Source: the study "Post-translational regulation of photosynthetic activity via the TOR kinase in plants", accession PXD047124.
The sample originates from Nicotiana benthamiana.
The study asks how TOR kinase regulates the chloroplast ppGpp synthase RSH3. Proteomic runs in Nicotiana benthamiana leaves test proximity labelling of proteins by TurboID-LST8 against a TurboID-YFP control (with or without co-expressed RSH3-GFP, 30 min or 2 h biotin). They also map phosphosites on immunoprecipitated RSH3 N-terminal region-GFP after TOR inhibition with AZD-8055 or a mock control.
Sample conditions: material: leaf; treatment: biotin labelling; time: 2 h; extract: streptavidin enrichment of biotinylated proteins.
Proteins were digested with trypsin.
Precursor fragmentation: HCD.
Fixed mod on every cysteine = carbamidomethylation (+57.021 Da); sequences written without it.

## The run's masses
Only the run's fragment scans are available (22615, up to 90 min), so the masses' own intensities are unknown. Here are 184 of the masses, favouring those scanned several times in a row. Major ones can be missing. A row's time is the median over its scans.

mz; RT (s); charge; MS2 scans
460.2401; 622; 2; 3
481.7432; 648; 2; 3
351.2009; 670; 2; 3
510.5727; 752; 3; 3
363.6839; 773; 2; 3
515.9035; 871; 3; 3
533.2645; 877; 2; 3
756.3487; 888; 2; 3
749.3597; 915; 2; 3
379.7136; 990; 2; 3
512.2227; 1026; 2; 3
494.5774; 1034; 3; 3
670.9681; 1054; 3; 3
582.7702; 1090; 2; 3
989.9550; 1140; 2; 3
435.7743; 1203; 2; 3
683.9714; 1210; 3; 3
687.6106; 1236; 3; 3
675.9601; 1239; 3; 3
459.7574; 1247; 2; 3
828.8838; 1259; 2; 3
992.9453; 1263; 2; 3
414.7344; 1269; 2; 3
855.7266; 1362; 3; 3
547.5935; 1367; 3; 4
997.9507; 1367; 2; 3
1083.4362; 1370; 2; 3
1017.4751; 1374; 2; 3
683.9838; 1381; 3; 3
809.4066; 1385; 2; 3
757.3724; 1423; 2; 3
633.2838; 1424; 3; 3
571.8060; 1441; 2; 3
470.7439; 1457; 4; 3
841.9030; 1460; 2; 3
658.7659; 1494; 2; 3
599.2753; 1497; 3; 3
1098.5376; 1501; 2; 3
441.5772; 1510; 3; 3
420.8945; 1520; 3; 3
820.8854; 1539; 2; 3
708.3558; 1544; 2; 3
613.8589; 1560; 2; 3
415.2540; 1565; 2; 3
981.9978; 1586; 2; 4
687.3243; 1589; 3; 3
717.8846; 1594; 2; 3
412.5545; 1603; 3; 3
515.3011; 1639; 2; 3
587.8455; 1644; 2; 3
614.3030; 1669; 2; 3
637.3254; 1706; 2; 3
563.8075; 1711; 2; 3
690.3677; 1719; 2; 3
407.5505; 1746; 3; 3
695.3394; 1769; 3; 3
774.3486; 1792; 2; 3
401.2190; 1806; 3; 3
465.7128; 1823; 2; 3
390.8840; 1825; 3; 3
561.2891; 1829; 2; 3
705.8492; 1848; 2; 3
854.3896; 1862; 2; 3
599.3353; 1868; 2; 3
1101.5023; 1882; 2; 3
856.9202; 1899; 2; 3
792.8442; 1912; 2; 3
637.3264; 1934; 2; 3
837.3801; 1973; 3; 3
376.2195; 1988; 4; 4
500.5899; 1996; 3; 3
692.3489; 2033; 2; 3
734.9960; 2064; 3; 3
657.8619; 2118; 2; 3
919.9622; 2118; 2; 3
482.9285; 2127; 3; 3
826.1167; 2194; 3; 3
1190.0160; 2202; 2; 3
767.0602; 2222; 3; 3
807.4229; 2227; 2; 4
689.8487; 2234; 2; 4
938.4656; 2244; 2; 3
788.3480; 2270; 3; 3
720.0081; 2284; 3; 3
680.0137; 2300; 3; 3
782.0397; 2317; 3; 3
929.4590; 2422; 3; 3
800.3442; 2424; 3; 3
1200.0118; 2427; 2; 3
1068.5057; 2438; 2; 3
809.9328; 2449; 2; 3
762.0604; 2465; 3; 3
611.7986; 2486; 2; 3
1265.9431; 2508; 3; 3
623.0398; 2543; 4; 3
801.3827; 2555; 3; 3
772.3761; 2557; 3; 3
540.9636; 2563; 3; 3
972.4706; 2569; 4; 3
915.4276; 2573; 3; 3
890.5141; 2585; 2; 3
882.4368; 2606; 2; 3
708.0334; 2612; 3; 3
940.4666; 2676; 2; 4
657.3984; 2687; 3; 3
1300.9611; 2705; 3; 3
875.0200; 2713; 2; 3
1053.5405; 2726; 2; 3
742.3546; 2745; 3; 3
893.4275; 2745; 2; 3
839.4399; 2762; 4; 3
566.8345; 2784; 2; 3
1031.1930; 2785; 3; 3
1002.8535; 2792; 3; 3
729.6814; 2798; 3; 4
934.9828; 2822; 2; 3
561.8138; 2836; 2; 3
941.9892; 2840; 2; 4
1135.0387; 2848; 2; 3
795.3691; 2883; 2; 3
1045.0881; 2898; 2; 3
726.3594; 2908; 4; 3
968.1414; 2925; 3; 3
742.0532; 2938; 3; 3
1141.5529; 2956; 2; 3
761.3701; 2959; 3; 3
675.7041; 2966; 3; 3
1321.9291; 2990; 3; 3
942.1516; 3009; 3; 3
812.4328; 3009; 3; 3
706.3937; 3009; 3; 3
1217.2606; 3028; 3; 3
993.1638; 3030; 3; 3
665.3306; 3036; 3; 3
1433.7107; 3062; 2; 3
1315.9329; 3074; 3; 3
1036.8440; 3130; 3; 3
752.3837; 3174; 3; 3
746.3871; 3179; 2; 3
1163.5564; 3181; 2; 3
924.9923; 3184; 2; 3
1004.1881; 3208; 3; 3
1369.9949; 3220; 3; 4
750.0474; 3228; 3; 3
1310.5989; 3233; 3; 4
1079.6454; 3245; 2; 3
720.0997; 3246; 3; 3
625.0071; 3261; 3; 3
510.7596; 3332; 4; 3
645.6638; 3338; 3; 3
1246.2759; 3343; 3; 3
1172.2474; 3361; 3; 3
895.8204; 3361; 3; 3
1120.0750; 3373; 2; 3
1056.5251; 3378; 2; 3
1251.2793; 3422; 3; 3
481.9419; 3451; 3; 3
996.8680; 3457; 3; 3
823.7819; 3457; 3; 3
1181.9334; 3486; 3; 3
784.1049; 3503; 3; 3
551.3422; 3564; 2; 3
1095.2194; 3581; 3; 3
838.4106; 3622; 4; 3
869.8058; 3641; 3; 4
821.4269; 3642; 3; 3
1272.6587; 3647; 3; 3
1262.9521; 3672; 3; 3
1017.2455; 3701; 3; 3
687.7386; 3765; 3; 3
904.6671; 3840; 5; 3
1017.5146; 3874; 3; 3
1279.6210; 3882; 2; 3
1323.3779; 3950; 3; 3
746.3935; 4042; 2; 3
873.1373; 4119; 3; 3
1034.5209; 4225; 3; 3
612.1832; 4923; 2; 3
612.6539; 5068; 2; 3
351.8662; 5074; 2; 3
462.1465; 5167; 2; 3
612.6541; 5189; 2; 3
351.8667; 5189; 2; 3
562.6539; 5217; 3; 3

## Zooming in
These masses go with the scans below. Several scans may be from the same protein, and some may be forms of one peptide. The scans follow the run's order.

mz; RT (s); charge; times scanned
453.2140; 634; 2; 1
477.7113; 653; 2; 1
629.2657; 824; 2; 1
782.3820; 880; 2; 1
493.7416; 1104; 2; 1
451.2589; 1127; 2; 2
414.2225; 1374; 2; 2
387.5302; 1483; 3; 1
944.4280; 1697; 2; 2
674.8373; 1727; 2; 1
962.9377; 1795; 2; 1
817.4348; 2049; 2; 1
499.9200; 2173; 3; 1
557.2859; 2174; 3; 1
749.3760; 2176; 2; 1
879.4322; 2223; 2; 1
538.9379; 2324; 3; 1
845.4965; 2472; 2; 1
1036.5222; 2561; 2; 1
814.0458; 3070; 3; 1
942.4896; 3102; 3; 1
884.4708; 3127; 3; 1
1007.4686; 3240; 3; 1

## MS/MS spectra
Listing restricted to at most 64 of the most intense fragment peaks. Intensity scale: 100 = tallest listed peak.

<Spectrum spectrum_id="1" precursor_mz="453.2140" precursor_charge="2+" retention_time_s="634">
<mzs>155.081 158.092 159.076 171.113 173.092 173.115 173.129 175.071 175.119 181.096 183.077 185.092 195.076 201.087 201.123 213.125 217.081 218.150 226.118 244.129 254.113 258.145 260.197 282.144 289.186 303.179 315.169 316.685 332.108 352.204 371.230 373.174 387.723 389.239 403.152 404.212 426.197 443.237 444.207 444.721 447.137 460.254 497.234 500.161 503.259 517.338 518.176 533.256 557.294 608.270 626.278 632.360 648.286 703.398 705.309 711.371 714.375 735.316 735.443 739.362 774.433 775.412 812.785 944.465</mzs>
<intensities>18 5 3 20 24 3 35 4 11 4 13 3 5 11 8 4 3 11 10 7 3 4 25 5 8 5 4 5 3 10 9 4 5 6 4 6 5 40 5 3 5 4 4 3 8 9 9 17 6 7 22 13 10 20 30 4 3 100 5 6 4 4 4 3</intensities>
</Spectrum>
Marked peaks:
735.316,y7
171.113,b2
533.256,y5
218.150,y2
648.286,y6
201.123,y2-NH3
289.186,y3
404.212,y4
447.137,internal-SDED
444.207,parent-H2O++
373.174,b4
258.145,b3
332.108,internal-SDE
Sequence: GISDEDAAK
Probability correct: 99%
Other possibilities: nothing close
From: Succinate--CoA ligase [ADP-forming] subunit beta, mitochondrial (LOC104238071, A0A1U7XVX2, Nicotiana sylvestris)

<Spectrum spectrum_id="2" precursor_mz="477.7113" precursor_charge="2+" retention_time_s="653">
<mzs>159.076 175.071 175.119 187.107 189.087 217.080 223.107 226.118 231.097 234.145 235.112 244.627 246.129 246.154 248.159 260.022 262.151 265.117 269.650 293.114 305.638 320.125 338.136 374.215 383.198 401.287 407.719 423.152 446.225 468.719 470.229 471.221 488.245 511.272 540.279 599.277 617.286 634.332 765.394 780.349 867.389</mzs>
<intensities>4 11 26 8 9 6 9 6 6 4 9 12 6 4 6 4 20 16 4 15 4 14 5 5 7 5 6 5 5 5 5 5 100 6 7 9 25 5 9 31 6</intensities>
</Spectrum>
Marked peaks:
488.245,y4
780.349,y6
175.119,y1
617.286,y5
262.151,y2
265.117,internal-YE-CO
293.114,internal-YE
320.125,b3-H2O
244.627,y4++
175.071,b2
189.087,internal-ES-CO
599.277,y5-H2O
867.389,y7
217.080,internal-ES
470.229,y4-H2O
338.136,b3
471.221,y4-NH3
Sequence: SSYEPESR
Probability correct: 99%
Other possibilities: nothing close
From: 1,4-alpha-glucan branching enzyme (LOC104242868, A0A1U7XZG9, Nicotiana sylvestris)

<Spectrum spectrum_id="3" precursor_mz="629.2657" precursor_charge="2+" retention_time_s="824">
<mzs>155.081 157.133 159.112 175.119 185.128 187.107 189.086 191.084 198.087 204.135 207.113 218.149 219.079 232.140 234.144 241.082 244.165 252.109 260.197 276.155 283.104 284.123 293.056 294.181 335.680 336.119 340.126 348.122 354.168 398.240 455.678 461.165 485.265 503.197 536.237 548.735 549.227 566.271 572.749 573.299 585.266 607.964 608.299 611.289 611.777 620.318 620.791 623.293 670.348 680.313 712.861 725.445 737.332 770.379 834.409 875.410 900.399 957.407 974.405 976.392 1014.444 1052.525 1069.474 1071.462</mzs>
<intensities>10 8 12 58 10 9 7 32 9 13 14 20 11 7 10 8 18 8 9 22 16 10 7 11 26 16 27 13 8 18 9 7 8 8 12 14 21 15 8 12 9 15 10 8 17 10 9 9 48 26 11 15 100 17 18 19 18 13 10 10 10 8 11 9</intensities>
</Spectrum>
Marked peaks:
737.332,y9
175.119,y1
340.126,b5-H2O
680.313,y8
900.399,y10
283.104,b4-H2O
566.271,y6
957.407,y11
536.237,y13++
1014.444,y12
1071.462,y13
623.293,y7
503.197,b6-H2O
232.140,y2
Sequence: EGGGGYGGGGYGGGR
Probability correct: 99%
Other possibilities: nothing close
From: Glycine-rich RNA-binding protein-like (LOC104249507, Q40425, Nicotiana sylvestris)

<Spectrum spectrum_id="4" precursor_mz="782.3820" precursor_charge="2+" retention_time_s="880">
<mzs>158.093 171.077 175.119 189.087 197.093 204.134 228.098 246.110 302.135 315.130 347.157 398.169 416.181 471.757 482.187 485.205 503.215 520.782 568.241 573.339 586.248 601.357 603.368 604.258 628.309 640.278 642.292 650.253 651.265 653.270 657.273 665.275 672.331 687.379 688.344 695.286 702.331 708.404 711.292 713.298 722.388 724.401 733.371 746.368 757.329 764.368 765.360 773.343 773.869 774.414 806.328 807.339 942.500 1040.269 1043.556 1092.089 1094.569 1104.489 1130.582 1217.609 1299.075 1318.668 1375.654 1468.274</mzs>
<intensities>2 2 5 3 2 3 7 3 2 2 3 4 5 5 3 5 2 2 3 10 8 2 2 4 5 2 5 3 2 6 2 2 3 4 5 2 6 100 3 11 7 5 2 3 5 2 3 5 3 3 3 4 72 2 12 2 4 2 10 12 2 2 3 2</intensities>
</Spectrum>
Marked peaks:
942.500,y9
1217.609,y12
1043.556,y10
573.339,y5
1130.582,y11
228.098,b3-H2O
471.757,y9++
688.344,y14++
175.119,y1
416.181,b5-H2O
687.379,y6
604.258,b7-H2O
189.087,b2
246.110,b3
347.157,b4
774.414,y7
773.869,parent-NH3++
503.215,b6-H2O
1318.668,y13
171.077,b2-H2O
158.093,y1-NH3
Sequence: TSGTSSTPASNPTSLR
Probability correct: 99%
Other possibilities: nothing close
From: Transmembrane protein 33 homolog (LOC104224629, A0A1U7W3J0, Nicotiana sylvestris)

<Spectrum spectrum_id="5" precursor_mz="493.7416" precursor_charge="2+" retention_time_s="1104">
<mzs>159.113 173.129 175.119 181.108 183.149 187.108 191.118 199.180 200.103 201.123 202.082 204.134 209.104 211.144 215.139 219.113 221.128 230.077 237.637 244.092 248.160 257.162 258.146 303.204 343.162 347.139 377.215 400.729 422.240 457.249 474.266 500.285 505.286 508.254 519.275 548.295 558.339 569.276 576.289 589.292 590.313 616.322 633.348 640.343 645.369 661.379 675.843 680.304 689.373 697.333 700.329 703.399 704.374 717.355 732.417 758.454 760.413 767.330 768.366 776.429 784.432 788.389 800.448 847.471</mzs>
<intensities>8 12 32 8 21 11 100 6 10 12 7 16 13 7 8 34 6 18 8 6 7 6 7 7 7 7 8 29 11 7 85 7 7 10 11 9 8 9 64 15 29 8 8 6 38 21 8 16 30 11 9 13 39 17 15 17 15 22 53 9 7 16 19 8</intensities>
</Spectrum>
Marked peaks:
191.118,a2
768.366,y6
704.374,y6-CH4SO
219.113,b2
680.304,y5-NH3
697.333,y5
422.240,y3
569.276,y4
347.139,internal-AQM[Oxidation]
258.146,y2-NH3
257.162,y2-H2O
Sequence: AFAQM[Oxidation]FQK
Probability correct: 99%
Other possibilities: nothing close
From: Probable importin-7 homolog (LOC104242680, A0A1U7Y280, Nicotiana sylvestris)

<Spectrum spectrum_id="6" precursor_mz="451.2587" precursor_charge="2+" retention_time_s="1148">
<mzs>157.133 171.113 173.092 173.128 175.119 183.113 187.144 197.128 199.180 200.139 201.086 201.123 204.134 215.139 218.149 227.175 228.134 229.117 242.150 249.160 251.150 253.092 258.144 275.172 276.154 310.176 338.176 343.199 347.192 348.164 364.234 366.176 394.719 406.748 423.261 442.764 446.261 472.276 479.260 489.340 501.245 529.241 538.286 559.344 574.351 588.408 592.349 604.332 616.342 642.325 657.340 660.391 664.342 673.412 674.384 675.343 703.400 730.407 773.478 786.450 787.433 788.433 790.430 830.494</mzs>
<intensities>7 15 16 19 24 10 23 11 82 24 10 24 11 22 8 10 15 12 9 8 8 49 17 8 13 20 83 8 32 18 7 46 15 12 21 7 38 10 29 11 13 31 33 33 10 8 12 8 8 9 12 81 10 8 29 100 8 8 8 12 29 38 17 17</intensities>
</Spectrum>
Marked peaks:
675.343,y5
338.176,y5++
199.180,a2
366.176,internal-IHD
788.433,y6
538.286,y4
529.241,internal-HDLY
479.260,b4
423.261,y3
310.176,y2
394.719,y6++
592.349,b5
657.340,y5-H2O
227.175,b2
364.234,b3
Sequence: LIHDLYK
Probability correct: 95%
Other possibilities: nothing close
From: Large ribosomal subunit protein bL20c (rpl20, Q3C1K6, Nicotiana sylvestris)

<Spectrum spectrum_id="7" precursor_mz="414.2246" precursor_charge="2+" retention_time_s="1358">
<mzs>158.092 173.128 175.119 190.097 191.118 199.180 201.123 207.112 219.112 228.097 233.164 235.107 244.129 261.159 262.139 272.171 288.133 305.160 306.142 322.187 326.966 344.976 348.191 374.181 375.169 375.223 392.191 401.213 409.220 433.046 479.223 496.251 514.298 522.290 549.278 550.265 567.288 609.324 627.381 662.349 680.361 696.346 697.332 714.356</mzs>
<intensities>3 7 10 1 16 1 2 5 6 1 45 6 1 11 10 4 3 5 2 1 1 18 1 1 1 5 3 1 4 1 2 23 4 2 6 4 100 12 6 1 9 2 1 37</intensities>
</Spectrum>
Marked peaks:
567.288,y5
233.164,a2
714.356,y6
496.251,y4
191.118,internal-FA-CO
261.159,b2
175.119,y1
549.278,y5-H2O
235.107,internal-SF
219.112,internal-FA
207.112,internal-SF-CO
305.160,y2-NH3
409.220,y3
550.265,y5-NH3
288.133,internal-FAS-H2O
158.092,y1-NH3
392.191,y3-NH3
306.142,internal-FAS
479.223,y4-NH3
696.346,y6-H2O
322.187,y2
697.332,y6-NH3
Sequence: LFASSFR
Probability correct: 99%
Other possibilities: nothing close
From: Large ribosomal subunit protein bL20c (rpl20, Q3C1K6, Nicotiana sylvestris)

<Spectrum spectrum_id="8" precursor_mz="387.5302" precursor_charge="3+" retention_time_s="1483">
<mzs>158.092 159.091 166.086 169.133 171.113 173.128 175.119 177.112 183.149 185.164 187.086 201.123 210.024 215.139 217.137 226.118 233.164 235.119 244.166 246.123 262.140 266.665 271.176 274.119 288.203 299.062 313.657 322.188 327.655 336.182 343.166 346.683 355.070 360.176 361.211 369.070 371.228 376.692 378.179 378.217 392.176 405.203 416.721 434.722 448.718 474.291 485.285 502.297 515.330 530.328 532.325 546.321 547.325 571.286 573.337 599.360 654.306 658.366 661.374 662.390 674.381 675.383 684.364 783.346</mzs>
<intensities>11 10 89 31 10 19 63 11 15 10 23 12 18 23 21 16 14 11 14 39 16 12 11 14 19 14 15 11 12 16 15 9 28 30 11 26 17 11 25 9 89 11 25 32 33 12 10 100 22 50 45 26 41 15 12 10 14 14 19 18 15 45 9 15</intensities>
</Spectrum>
Marked peaks:
166.086,y1
392.176,b7++
448.718,b8++
783.346,b7
654.306,b6
327.655,b6++
Sequence: SGM[Oxidation]KPHELVF
Probability correct: 90%
Other possibilities: nothing close
From: 60S ribosomal protein L6-like isoform X1 (LOC104222608, A0A1U7WD54, Nicotiana sylvestris)

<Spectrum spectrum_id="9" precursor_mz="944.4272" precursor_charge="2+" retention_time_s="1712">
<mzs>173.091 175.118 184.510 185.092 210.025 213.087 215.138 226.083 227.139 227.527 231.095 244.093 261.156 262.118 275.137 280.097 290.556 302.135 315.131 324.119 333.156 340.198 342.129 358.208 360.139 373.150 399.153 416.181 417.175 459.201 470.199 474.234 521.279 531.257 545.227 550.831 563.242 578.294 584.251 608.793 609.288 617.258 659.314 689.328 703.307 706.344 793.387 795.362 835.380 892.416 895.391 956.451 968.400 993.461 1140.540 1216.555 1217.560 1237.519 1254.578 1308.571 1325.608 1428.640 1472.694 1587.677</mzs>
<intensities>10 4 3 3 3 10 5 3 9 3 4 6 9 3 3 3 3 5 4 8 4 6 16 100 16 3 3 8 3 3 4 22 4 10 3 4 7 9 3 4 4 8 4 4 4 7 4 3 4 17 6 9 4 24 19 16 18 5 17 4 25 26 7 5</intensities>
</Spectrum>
Marked peaks:
358.208,y4
1325.608,y13
993.461,y10
1140.540,y11
1254.578,y12
892.416,y9
173.091,b2
578.294,y6
261.156,y3
416.181,b4
617.258,b6-NH3
1472.694,y14
706.344,y7
563.242,b5
895.391,b8
340.198,y4-H2O
244.093,internal-EN
302.135,b3
315.131,internal-AEN
521.279,y5
1308.571,y13-NH3
333.156,internal-NFA
835.380,y8
689.328,y7-NH3
226.083,internal-EN-H2O
262.118,internal-NF
545.227,b5-H2O
399.153,b4-NH3
Sequence: TAENFANFTGEQGYPGGK
Probability correct: 99%
Other possibilities: nothing close
From: Chlorophyll a-b binding protein, chloroplastic (LOC104221518, A0A1U7W9G7, Nicotiana sylvestris)

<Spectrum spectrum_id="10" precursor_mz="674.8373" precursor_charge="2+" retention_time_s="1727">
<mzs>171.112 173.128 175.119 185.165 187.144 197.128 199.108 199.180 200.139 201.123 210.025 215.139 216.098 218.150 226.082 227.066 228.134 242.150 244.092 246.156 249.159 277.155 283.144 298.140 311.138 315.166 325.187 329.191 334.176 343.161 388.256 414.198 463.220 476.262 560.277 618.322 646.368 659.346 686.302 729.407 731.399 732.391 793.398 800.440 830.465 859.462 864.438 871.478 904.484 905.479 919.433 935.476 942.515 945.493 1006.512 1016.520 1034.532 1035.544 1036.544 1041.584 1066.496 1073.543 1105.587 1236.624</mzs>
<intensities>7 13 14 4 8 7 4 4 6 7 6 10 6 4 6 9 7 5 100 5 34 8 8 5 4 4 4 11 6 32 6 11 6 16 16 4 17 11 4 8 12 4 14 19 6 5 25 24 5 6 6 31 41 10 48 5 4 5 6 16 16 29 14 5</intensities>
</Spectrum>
Marked peaks:
244.092,b2
1006.512,y10
942.515,y10-CH4SO
343.161,b3
935.476,y9
864.438,y8
871.478,y9-CH4SO
800.440,y8-CH4SO
646.368,y6
476.262,y4
1041.584,y11-CH4SO
1105.587,y11
793.398,y7
175.119,y1
329.191,y3
414.198,b4
227.066,b2-NH3
729.407,y7-CH4SO
171.112,internal-VA
228.134,internal-QV
216.098,a2
226.082,b2-H2O
200.139,internal-QV-CO
242.150,internal-VAA
315.166,a3
Sequence: DQVAAAM[Oxidation]GIFGPR
Probability correct: 99%
Other possibilities: nothing close
From: a variant or close relative of Sedoheptulose-1,7-bisphosphatase, chloroplastic (LOC104226404, A0A1U7WHF7, Nicotiana sylvestris)

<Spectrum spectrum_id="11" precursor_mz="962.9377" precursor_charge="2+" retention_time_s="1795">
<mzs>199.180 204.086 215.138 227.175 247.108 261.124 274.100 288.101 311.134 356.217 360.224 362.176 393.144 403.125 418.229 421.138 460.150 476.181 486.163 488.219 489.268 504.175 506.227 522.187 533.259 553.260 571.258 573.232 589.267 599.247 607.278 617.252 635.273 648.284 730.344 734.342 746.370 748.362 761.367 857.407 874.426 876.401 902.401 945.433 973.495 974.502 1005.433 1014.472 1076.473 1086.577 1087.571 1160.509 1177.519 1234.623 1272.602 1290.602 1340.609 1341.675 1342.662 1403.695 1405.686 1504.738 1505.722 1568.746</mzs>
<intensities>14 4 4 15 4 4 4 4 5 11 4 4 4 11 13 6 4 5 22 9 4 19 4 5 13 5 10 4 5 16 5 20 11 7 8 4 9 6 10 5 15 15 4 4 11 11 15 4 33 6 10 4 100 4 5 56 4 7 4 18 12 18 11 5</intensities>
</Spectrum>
Marked peaks:
1177.519,y11
1290.602,y12
1076.473,y10
617.252,b6-H2O
504.175,b5-H2O
1403.695,y13
1504.738,y14
1005.433,y9
876.401,y8
418.229,y4
533.259,y5
403.125,b4-H2O
635.273,b6
761.367,y7
730.344,b7-H2O
648.284,y6
748.362,b7
421.138,b4
522.187,b5
607.278,a6
589.267,y11++
1272.602,y12-H2O
274.100,b3
215.138,internal-TL
1160.509,y11-NH3
393.144,a4
362.176,internal-M[Oxidation]TL
Sequence: ESGM[Oxidation]TLITAEDLDDAAEK
Probability correct: 99%
Other possibilities: nothing close
From: Succinate--CoA ligase [ADP-forming] subunit beta, mitochondrial (LOC104238071, A0A1U7XVX2, Nicotiana sylvestris)
Likely co-fragmented peptide: LLEYGNM[Oxidation]LVQEQENVK, charge 2, m/z 961.98; its peaks: b2 227.175, b3 356.217, y3 360.224, y4 489.268, y6 746.370, y7 874.426, y8 973.495, y9 1086.577

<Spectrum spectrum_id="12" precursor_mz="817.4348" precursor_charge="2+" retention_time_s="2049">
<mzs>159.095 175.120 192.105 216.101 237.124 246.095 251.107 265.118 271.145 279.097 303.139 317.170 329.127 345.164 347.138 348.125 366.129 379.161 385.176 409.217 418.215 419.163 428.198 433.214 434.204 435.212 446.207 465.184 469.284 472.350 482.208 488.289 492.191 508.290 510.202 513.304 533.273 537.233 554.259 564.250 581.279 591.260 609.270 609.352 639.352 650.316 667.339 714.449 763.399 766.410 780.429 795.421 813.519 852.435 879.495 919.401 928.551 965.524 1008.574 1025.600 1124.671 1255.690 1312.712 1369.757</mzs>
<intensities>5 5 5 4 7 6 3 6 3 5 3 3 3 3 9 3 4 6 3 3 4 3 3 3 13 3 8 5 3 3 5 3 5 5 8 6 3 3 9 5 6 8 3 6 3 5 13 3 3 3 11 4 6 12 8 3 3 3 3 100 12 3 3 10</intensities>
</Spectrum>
Marked peaks:
1025.600,y9
667.339,internal-PDVNQI
1124.671,y10
1369.757,y13
554.259,internal-PDVNQ
347.138,internal-TGGM
510.202,b5
591.260,b6-H2O
237.124,a2
513.304,y9++
581.279,a6
813.519,y7
265.118,b2
379.161,b4
482.208,a5
492.191,b5-H2O
714.449,y6
472.350,y4
609.270,b6
928.551,y8
1008.574,y9-NH3
Sequence: YTGGMVPDVNQIIVK
Probability correct: 99%
Other possibilities: nothing close
From: Sedoheptulose-1,7-bisphosphatase, chloroplastic (LOC104226404, A0A1U7WHF7, Nicotiana sylvestris)

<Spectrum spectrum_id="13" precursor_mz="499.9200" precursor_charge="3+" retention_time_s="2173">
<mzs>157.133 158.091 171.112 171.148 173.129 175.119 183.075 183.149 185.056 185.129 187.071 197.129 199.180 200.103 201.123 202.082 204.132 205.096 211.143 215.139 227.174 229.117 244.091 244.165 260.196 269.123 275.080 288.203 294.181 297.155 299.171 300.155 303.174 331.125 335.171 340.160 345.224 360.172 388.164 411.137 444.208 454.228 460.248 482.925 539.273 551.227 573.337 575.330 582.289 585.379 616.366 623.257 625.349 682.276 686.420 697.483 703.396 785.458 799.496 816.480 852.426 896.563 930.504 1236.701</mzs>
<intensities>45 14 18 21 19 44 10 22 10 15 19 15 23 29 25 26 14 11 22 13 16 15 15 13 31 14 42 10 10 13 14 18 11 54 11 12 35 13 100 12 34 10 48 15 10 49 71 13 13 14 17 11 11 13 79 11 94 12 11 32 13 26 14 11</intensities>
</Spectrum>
Marked peaks:
388.164,b3
703.396,y6
331.125,internal-SNE
551.227,b4
275.080,b2
444.208,internal-ISNE
816.480,y7
260.196,y2
616.366,y5
360.172,a3
Sequence: NCLYMISNEIIK
Probability correct: 99%
Other possibilities: nothing close
From: Large ribosomal subunit protein bL20c (rpl20, Q3C1K6, Nicotiana sylvestris)

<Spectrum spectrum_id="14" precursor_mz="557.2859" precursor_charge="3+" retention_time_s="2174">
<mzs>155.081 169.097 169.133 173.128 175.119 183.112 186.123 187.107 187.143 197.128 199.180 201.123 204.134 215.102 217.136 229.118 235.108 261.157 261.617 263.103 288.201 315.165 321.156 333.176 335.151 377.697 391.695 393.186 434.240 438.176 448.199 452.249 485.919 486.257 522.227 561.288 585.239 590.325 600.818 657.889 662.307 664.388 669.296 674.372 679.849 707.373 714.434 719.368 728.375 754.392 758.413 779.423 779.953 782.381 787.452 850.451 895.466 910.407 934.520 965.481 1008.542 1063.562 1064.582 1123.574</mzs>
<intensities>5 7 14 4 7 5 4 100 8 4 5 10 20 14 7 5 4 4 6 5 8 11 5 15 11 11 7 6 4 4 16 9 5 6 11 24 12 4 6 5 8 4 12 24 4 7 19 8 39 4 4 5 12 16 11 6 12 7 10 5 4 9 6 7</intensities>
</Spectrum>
Marked peaks:
187.107,a2
728.375,y13++
561.288,y5
674.372,y6
204.134,y2
448.199,y4
333.176,y3
169.133,internal-VP-CO
215.102,b2
669.296,internal-PGTHEF
315.165,y3-H2O
787.452,y7
522.227,internal-PGTHE
934.520,y8
201.123,internal-LD-CO
1063.562,y9
719.368,y13-H2O++
486.257,y13+++ isotope
393.186,internal-PGTH
600.818,y10++
485.919,y13+++
229.118,internal-LD
155.081,internal-PG
679.849,y12++
261.157,internal-FL
197.128,internal-VP
186.123,y2-H2O
Sequence: DVPGTHEFLLLDEGK
Probability correct: 99%
Other possibilities: nothing close
From: Sedoheptulose-1,7-bisphosphatase, chloroplastic (LOC104226404, A0A1U7WHF7, Nicotiana sylvestris)

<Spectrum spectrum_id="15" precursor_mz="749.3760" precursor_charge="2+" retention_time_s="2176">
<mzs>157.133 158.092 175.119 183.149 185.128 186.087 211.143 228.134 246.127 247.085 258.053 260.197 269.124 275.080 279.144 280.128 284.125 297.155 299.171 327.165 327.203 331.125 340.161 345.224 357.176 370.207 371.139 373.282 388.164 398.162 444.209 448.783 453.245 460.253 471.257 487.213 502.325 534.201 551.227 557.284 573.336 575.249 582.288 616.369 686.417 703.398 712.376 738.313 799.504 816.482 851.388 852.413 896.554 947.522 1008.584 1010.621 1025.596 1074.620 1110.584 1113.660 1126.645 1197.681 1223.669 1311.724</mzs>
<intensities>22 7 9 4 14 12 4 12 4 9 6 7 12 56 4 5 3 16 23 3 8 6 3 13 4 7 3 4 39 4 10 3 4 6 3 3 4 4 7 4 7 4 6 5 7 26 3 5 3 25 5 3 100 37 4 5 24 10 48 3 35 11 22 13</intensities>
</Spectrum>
The same neutral mass as scan 13, in a different charge state and at about the same time. The peaks in common include scan 13's b2, b3, b4, y2, y5, y6 and y7.
Marked peaks:
275.080,b2
1110.584,y9
388.164,b3
947.522,y8
703.398,y6
816.482,y7
1223.669,y10
444.209,internal-ISNE
247.085,a2
551.227,b4
260.197,y2
258.053,b2-NH3
331.125,internal-SNE
616.369,y5
373.282,y3
534.201,b4-NH3
357.176,internal-NEI
502.325,y4
371.139,b3-NH3
Sequence: NCLYMISNEIIK
Probability correct: 99%
Other possibilities: nothing close
From: Large ribosomal subunit protein bL20c (rpl20, Q3C1K6, Nicotiana sylvestris)
Likely co-fragmented peptide: AINATEPLLLDAVR, charge 2, m/z 748.43; its peaks: y1 175.119, b2 185.128, b3 299.171, y3 345.224, b4 370.207, y4 460.253, b5 471.257, y5 573.336, y6 686.417, y7 799.504, y8 896.554, y9 1025.596, y10 1126.645, y11 1197.681, y12 1311.724

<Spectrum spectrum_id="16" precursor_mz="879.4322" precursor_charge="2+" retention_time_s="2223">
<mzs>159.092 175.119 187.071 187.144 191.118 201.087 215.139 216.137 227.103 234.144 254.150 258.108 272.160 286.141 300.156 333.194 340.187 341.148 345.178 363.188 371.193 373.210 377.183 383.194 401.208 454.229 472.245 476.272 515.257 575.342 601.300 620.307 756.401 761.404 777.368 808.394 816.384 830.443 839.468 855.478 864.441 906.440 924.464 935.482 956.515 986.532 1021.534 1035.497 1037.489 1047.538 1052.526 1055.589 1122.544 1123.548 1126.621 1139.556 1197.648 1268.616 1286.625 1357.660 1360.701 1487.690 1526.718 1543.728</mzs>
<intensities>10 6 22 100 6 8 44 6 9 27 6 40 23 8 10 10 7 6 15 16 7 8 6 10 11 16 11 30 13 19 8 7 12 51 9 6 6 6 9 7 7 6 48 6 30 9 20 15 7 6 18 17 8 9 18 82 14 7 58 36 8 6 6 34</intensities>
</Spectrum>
Marked peaks:
187.144,a2
1139.556,y10
1286.625,y11
761.404,y7
924.464,y8
215.139,b2
258.108,internal-GEA
1357.660,y12
1543.728,y14
476.272,y4
234.144,y2
272.160,b3
187.071,internal-GE
575.342,y5
1052.526,y9
363.188,y3
454.229,b5-H2O
345.178,y3-H2O
1035.497,y9-NH3
472.245,b5
383.194,b4-H2O
300.156,internal-LGE
601.300,b6-H2O
286.141,internal-GEV
201.087,internal-EA
371.193,internal-LGEA
1268.616,y11-H2O
816.384,b8-H2O
254.150,b3-H2O
216.137,y2-H2O
Sequence: TLGEAFSQYGEVLESK
Probability correct: 99%
Other possibilities: nothing close
From: Glycine-rich RNA-binding protein-like (LOC104249507, Q40425, Nicotiana sylvestris)

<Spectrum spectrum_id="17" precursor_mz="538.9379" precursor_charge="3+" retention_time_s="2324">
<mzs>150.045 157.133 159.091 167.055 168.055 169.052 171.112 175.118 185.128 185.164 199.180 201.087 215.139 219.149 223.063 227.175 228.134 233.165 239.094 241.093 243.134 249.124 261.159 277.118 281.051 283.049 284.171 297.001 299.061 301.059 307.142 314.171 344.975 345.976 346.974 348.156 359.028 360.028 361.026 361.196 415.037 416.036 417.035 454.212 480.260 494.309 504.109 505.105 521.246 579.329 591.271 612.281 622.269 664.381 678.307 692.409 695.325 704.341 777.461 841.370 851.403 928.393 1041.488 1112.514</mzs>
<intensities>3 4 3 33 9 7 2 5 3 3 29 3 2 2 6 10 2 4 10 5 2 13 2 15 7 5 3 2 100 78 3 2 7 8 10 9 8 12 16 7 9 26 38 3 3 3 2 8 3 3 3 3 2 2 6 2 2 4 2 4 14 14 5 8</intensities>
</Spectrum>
Marked peaks:
199.180,a2
928.393,y7
227.175,b2
1112.514,y9
678.307,y5
1041.488,y8
841.370,y6
307.142,y2
591.271,y4
612.281,y10-H2O++
521.246,y8++
454.212,y3
Sequence: LLFEALSYSHFCK
Probability correct: 90%
Other possibilities: nothing close
From: Sedoheptulose-1,7-bisphosphatase, chloroplastic (LOC104226404, A0A1U7WHF7, Nicotiana sylvestris)

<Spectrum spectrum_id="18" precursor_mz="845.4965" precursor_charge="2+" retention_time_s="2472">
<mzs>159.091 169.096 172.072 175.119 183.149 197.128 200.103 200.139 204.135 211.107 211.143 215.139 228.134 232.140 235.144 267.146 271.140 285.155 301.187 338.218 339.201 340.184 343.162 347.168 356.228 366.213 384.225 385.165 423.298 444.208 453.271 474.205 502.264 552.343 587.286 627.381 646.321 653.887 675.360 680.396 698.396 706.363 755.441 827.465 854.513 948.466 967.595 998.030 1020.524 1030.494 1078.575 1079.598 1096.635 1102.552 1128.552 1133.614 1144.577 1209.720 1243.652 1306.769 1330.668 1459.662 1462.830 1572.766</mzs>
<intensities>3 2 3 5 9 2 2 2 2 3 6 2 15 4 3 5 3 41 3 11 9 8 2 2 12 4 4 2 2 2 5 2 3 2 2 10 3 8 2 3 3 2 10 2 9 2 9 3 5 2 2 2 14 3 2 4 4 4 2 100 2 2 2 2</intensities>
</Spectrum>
Marked peaks:
1306.769,y11
285.155,b3
228.134,b2
1096.635,y9
356.228,a4
627.381,y5
755.441,y6
967.595,y8
854.513,y7
183.149,internal-PI-CO
340.184,internal-PIE
653.887,y11++
211.143,internal-PI
453.271,internal-PIEL
175.119,y1
267.146,b3-H2O
384.225,b4
1209.720,y10
366.213,b4-H2O
271.140,internal-NGV
680.396,internal-PIELVQ
172.072,internal-NG
211.107,b2-NH3
552.343,internal-PIELV
197.128,internal-VP
200.139,a2
Sequence: INGVPIELVQPEILR
Probability correct: 99%
Other possibilities: nothing close
From: 40S ribosomal protein S16-like (LOC104239251, A0A1U7XMM0, Nicotiana sylvestris)

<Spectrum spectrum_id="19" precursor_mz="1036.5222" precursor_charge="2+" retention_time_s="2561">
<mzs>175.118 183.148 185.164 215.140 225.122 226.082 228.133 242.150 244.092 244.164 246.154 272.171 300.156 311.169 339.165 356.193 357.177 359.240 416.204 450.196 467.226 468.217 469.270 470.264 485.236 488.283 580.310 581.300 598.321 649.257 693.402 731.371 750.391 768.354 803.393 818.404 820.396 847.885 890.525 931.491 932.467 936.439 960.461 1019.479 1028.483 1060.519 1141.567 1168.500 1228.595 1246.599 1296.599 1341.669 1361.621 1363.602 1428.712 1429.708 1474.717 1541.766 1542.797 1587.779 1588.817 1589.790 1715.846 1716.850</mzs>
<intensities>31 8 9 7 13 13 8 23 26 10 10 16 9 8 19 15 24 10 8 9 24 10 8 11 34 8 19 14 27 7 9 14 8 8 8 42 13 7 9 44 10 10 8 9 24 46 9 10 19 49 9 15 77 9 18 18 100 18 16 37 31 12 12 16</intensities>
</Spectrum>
Marked peaks:
1474.717,y12
1361.621,y11
1246.599,y10
1060.519,y9
931.491,y8
818.404,y7
1587.779,y13
485.236,b4
175.118,y1
598.321,b5
244.092,b2
467.226,b4-H2O
357.177,b3
242.150,internal-LQ
1228.595,y10-H2O
339.165,b3-H2O
580.310,b5-H2O
1716.850,y14 isotope
1341.669,b11
356.193,internal-NLQ
731.371,y6
581.300,b5-NH3
226.082,b2-H2O
1715.846,y14
470.264,y4-H2O
359.240,y3
246.154,y2
468.217,b4-NH3
1141.567,b9
693.402,b6-H2O
488.283,y4
228.133,internal-NL
Sequence: ENLQILDWELSNEEIAR
Probability correct: 99%
Other possibilities: nothing close
From: Methylecgonone reductase-like (LOC104224214, A0A1U7WIQ0, Nicotiana sylvestris)

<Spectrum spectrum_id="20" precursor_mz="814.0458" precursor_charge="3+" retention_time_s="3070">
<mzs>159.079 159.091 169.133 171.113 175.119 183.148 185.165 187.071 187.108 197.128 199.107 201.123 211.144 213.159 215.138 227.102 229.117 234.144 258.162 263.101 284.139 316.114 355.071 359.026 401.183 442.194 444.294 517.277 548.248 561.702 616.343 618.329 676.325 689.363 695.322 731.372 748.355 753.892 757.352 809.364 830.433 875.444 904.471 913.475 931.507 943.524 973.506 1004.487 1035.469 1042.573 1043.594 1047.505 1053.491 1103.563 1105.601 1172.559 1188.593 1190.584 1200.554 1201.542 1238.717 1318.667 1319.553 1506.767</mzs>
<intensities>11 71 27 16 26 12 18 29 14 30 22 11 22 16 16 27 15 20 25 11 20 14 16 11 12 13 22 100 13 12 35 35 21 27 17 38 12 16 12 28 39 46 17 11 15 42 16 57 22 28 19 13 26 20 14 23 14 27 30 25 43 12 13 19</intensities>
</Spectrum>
Marked peaks:
517.277,y4
159.091,imm. W
1004.487,y8
875.444,y7
618.329,y5
809.364,b6
1190.584,y10
689.363,y6
258.162,a2
1172.559,y10-H2O
1035.469,b8
234.144,y2
1103.563,y9
695.322,b5
442.194,internal-PESQ
1319.553,b11-H2O
548.248,b4
1318.667,y11
401.183,b3
Sequence: WVDFFNPESQSVEWATPWSK
Probability correct: 99%
Other possibilities: nothing close
From: Chlorophyll a-b binding protein, chloroplastic (LOC104221518, A0A1U7W9G7, Nicotiana sylvestris)

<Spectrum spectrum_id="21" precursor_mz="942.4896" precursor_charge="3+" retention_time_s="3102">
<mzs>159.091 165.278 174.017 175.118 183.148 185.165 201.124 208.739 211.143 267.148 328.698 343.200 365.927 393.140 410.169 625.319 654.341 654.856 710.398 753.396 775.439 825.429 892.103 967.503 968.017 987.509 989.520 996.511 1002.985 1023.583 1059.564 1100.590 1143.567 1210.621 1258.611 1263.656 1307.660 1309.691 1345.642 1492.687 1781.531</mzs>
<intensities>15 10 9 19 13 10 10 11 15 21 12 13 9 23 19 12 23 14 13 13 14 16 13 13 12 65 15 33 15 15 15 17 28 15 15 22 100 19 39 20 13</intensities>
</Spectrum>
Marked peaks: no ion series assigned
Sequence: unidentified

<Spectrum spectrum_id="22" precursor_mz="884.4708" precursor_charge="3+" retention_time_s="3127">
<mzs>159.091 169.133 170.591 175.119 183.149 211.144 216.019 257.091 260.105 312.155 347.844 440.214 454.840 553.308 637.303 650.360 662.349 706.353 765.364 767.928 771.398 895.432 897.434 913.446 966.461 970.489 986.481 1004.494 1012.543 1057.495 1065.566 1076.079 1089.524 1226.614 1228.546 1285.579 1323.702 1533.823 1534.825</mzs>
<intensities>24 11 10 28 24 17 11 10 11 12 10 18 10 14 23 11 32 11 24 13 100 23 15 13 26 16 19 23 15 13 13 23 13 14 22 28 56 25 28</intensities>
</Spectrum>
Marked peaks:
771.398,y7
1323.702,y12
662.349,y12++
1534.825,y14 isotope
175.119,y1
1533.823,y14
1004.494,b9
986.481,b9-H2O
440.214,internal-PVDQ
1012.543,y9
312.155,internal-PVD
260.105,b2
Sequence: VCCLGLTSLLPLPVDQLPGEALER selected as M+1
Probability correct: 90%
Other possibilities: nothing close
From: Probable importin-7 homolog (LOC104242680, A0A1U7Y280, Nicotiana sylvestris)

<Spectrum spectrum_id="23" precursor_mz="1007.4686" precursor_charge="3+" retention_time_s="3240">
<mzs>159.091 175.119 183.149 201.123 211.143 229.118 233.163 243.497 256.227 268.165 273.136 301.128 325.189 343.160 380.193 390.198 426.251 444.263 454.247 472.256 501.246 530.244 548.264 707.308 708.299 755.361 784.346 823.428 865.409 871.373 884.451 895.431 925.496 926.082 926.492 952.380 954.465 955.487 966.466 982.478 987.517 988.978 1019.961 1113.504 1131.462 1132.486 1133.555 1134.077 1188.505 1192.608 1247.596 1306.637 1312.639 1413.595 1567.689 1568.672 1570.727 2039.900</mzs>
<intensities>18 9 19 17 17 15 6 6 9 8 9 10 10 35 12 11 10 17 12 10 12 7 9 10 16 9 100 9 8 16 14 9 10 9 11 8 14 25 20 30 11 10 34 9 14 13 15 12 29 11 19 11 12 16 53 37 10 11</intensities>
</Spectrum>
Marked peaks:
784.346,y15++
1567.689,y15
343.160,b3
1019.961,y20++
982.478,b8
1188.505,y11
183.149,internal-PL-CO
159.091,imm. W
201.123,a2
211.143,internal-PL
708.299,y7
871.373,y8
1413.595,y13
229.118,b2
1131.462,y10
380.193,internal-PGPQ
454.247,internal-WPLG
1306.637,b12
1192.608,b10
390.198,y4
301.128,internal-NW
472.256,internal-PIGGF
325.189,internal-PIGG
707.308,y13++
273.136,internal-NW-CO
548.264,y6
268.165,internal-PLG
Sequence: EVNWPLGWPIGGFPGPQGPYYCGTGADK
Probability correct: 50%
Other possibilities: DINWPLGWPIGGFPGPQGPYYCGTGADK - 40%

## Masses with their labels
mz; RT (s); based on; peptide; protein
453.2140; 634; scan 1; GISDEDAAK; Succinate--CoA ligase [ADP-forming] subunit beta, mitochondrial (A0A1U7XVX2)
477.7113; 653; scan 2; SSYEPESR; 1,4-alpha-glucan branching enzyme (A0A1U7XZG9)
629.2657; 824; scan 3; EGGGGYGGGGYGGGR; Glycine-rich RNA-binding protein-like (Q40425)
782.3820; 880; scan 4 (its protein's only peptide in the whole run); TSGTSSTPASNPTSLR; Transmembrane protein 33 homolog (A0A1U7W3J0) (rests on one peptide)
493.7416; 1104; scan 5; AFAQM[Oxidation]FQK; Probable importin-7 homolog (A0A1U7Y280)
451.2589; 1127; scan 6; LIHDLYK; rpl20
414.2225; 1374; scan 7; LFASSFR; rpl20
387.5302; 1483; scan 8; SGM[Oxidation]KPHELVF; 60S ribosomal protein L6-like isoform X1 (A0A1U7WD54)
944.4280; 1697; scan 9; TAENFANFTGEQGYPGGK; Chlorophyll a-b binding protein, chloroplastic (A0A1U7W9G7)
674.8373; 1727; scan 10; DQVAAAM[Oxidation]GIFGPR; a variant or close relative of Sedoheptulose-1,7-bisphosphatase, chloroplastic (A0A1U7WHF7)
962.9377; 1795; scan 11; ESGM[Oxidation]TLITAEDLDDAAEK; Succinate--CoA ligase [ADP-forming] subunit beta, mitochondrial (A0A1U7XVX2)
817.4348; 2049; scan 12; YTGGMVPDVNQIIVK; Sedoheptulose-1,7-bisphosphatase, chloroplastic (A0A1U7WHF7)
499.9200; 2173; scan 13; NCLYMISNEIIK; rpl20
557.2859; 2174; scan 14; DVPGTHEFLLLDEGK; Sedoheptulose-1,7-bisphosphatase, chloroplastic (A0A1U7WHF7)
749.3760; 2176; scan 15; NCLYMISNEIIK; rpl20
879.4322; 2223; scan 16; TLGEAFSQYGEVLESK; Glycine-rich RNA-binding protein-like (Q40425)
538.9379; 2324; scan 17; LLFEALSYSHFCK; Sedoheptulose-1,7-bisphosphatase, chloroplastic (A0A1U7WHF7)
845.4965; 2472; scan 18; INGVPIELVQPEILR; 40S ribosomal protein S16-like (A0A1U7XMM0)
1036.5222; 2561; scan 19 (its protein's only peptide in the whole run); ENLQILDWELSNEEIAR; Methylecgonone reductase-like (A0A1U7WIQ0) (rests on one peptide)
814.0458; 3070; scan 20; WVDFFNPESQSVEWATPWSK; Chlorophyll a-b binding protein, chloroplastic (A0A1U7W9G7)
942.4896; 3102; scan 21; unknown; -
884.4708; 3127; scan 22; VCCLGLTSLLPLPVDQLPGEALER selected as M+1; Probable importin-7 homolog (A0A1U7Y280)
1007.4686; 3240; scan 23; EVNWPLGWPIGGFPGPQGPYYCGTGADK (uncertain); -

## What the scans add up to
- Scans 1 and 11: 2 peptides of Succinate--CoA ligase [ADP-forming] subunit beta, mitochondrial (LOC104238071, A0A1U7XVX2, Nicotiana sylvestris). These scans cover residues 189-197 and 398-415 of its 421 residues.
- Scans 3 and 16: 2 peptides of Glycine-rich RNA-binding protein-like (LOC104249507, Q40425, Nicotiana sylvestris). These scans cover residues 21-36 and 102-116 of its 165 residues.
- Scans 5 and 22: 2 peptides of Probable importin-7 homolog (LOC104242680, A0A1U7Y280, Nicotiana sylvestris). These scans cover residues 284-291 and 844-867 of its 1035 residues.
- Scans 6, 7, 13 and 15: 3 peptides of Large ribosomal subunit protein bL20c (rpl20, Q3C1K6, Nicotiana sylvestris). These scans cover residues 19-25, 81-87 and 106-117 of its 128 residues.
- Scans 9 and 20: 2 peptides of Chlorophyll a-b binding protein, chloroplastic (LOC104221518, A0A1U7W9G7, Nicotiana sylvestris). These scans cover residues 160-197 of its 257 residues.
- Scans 10, 12, 14 and 17: 4 peptides of Sedoheptulose-1,7-bisphosphatase, chloroplastic (LOC104226404, A0A1U7WHF7, Nicotiana sylvestris) or of its close relatives.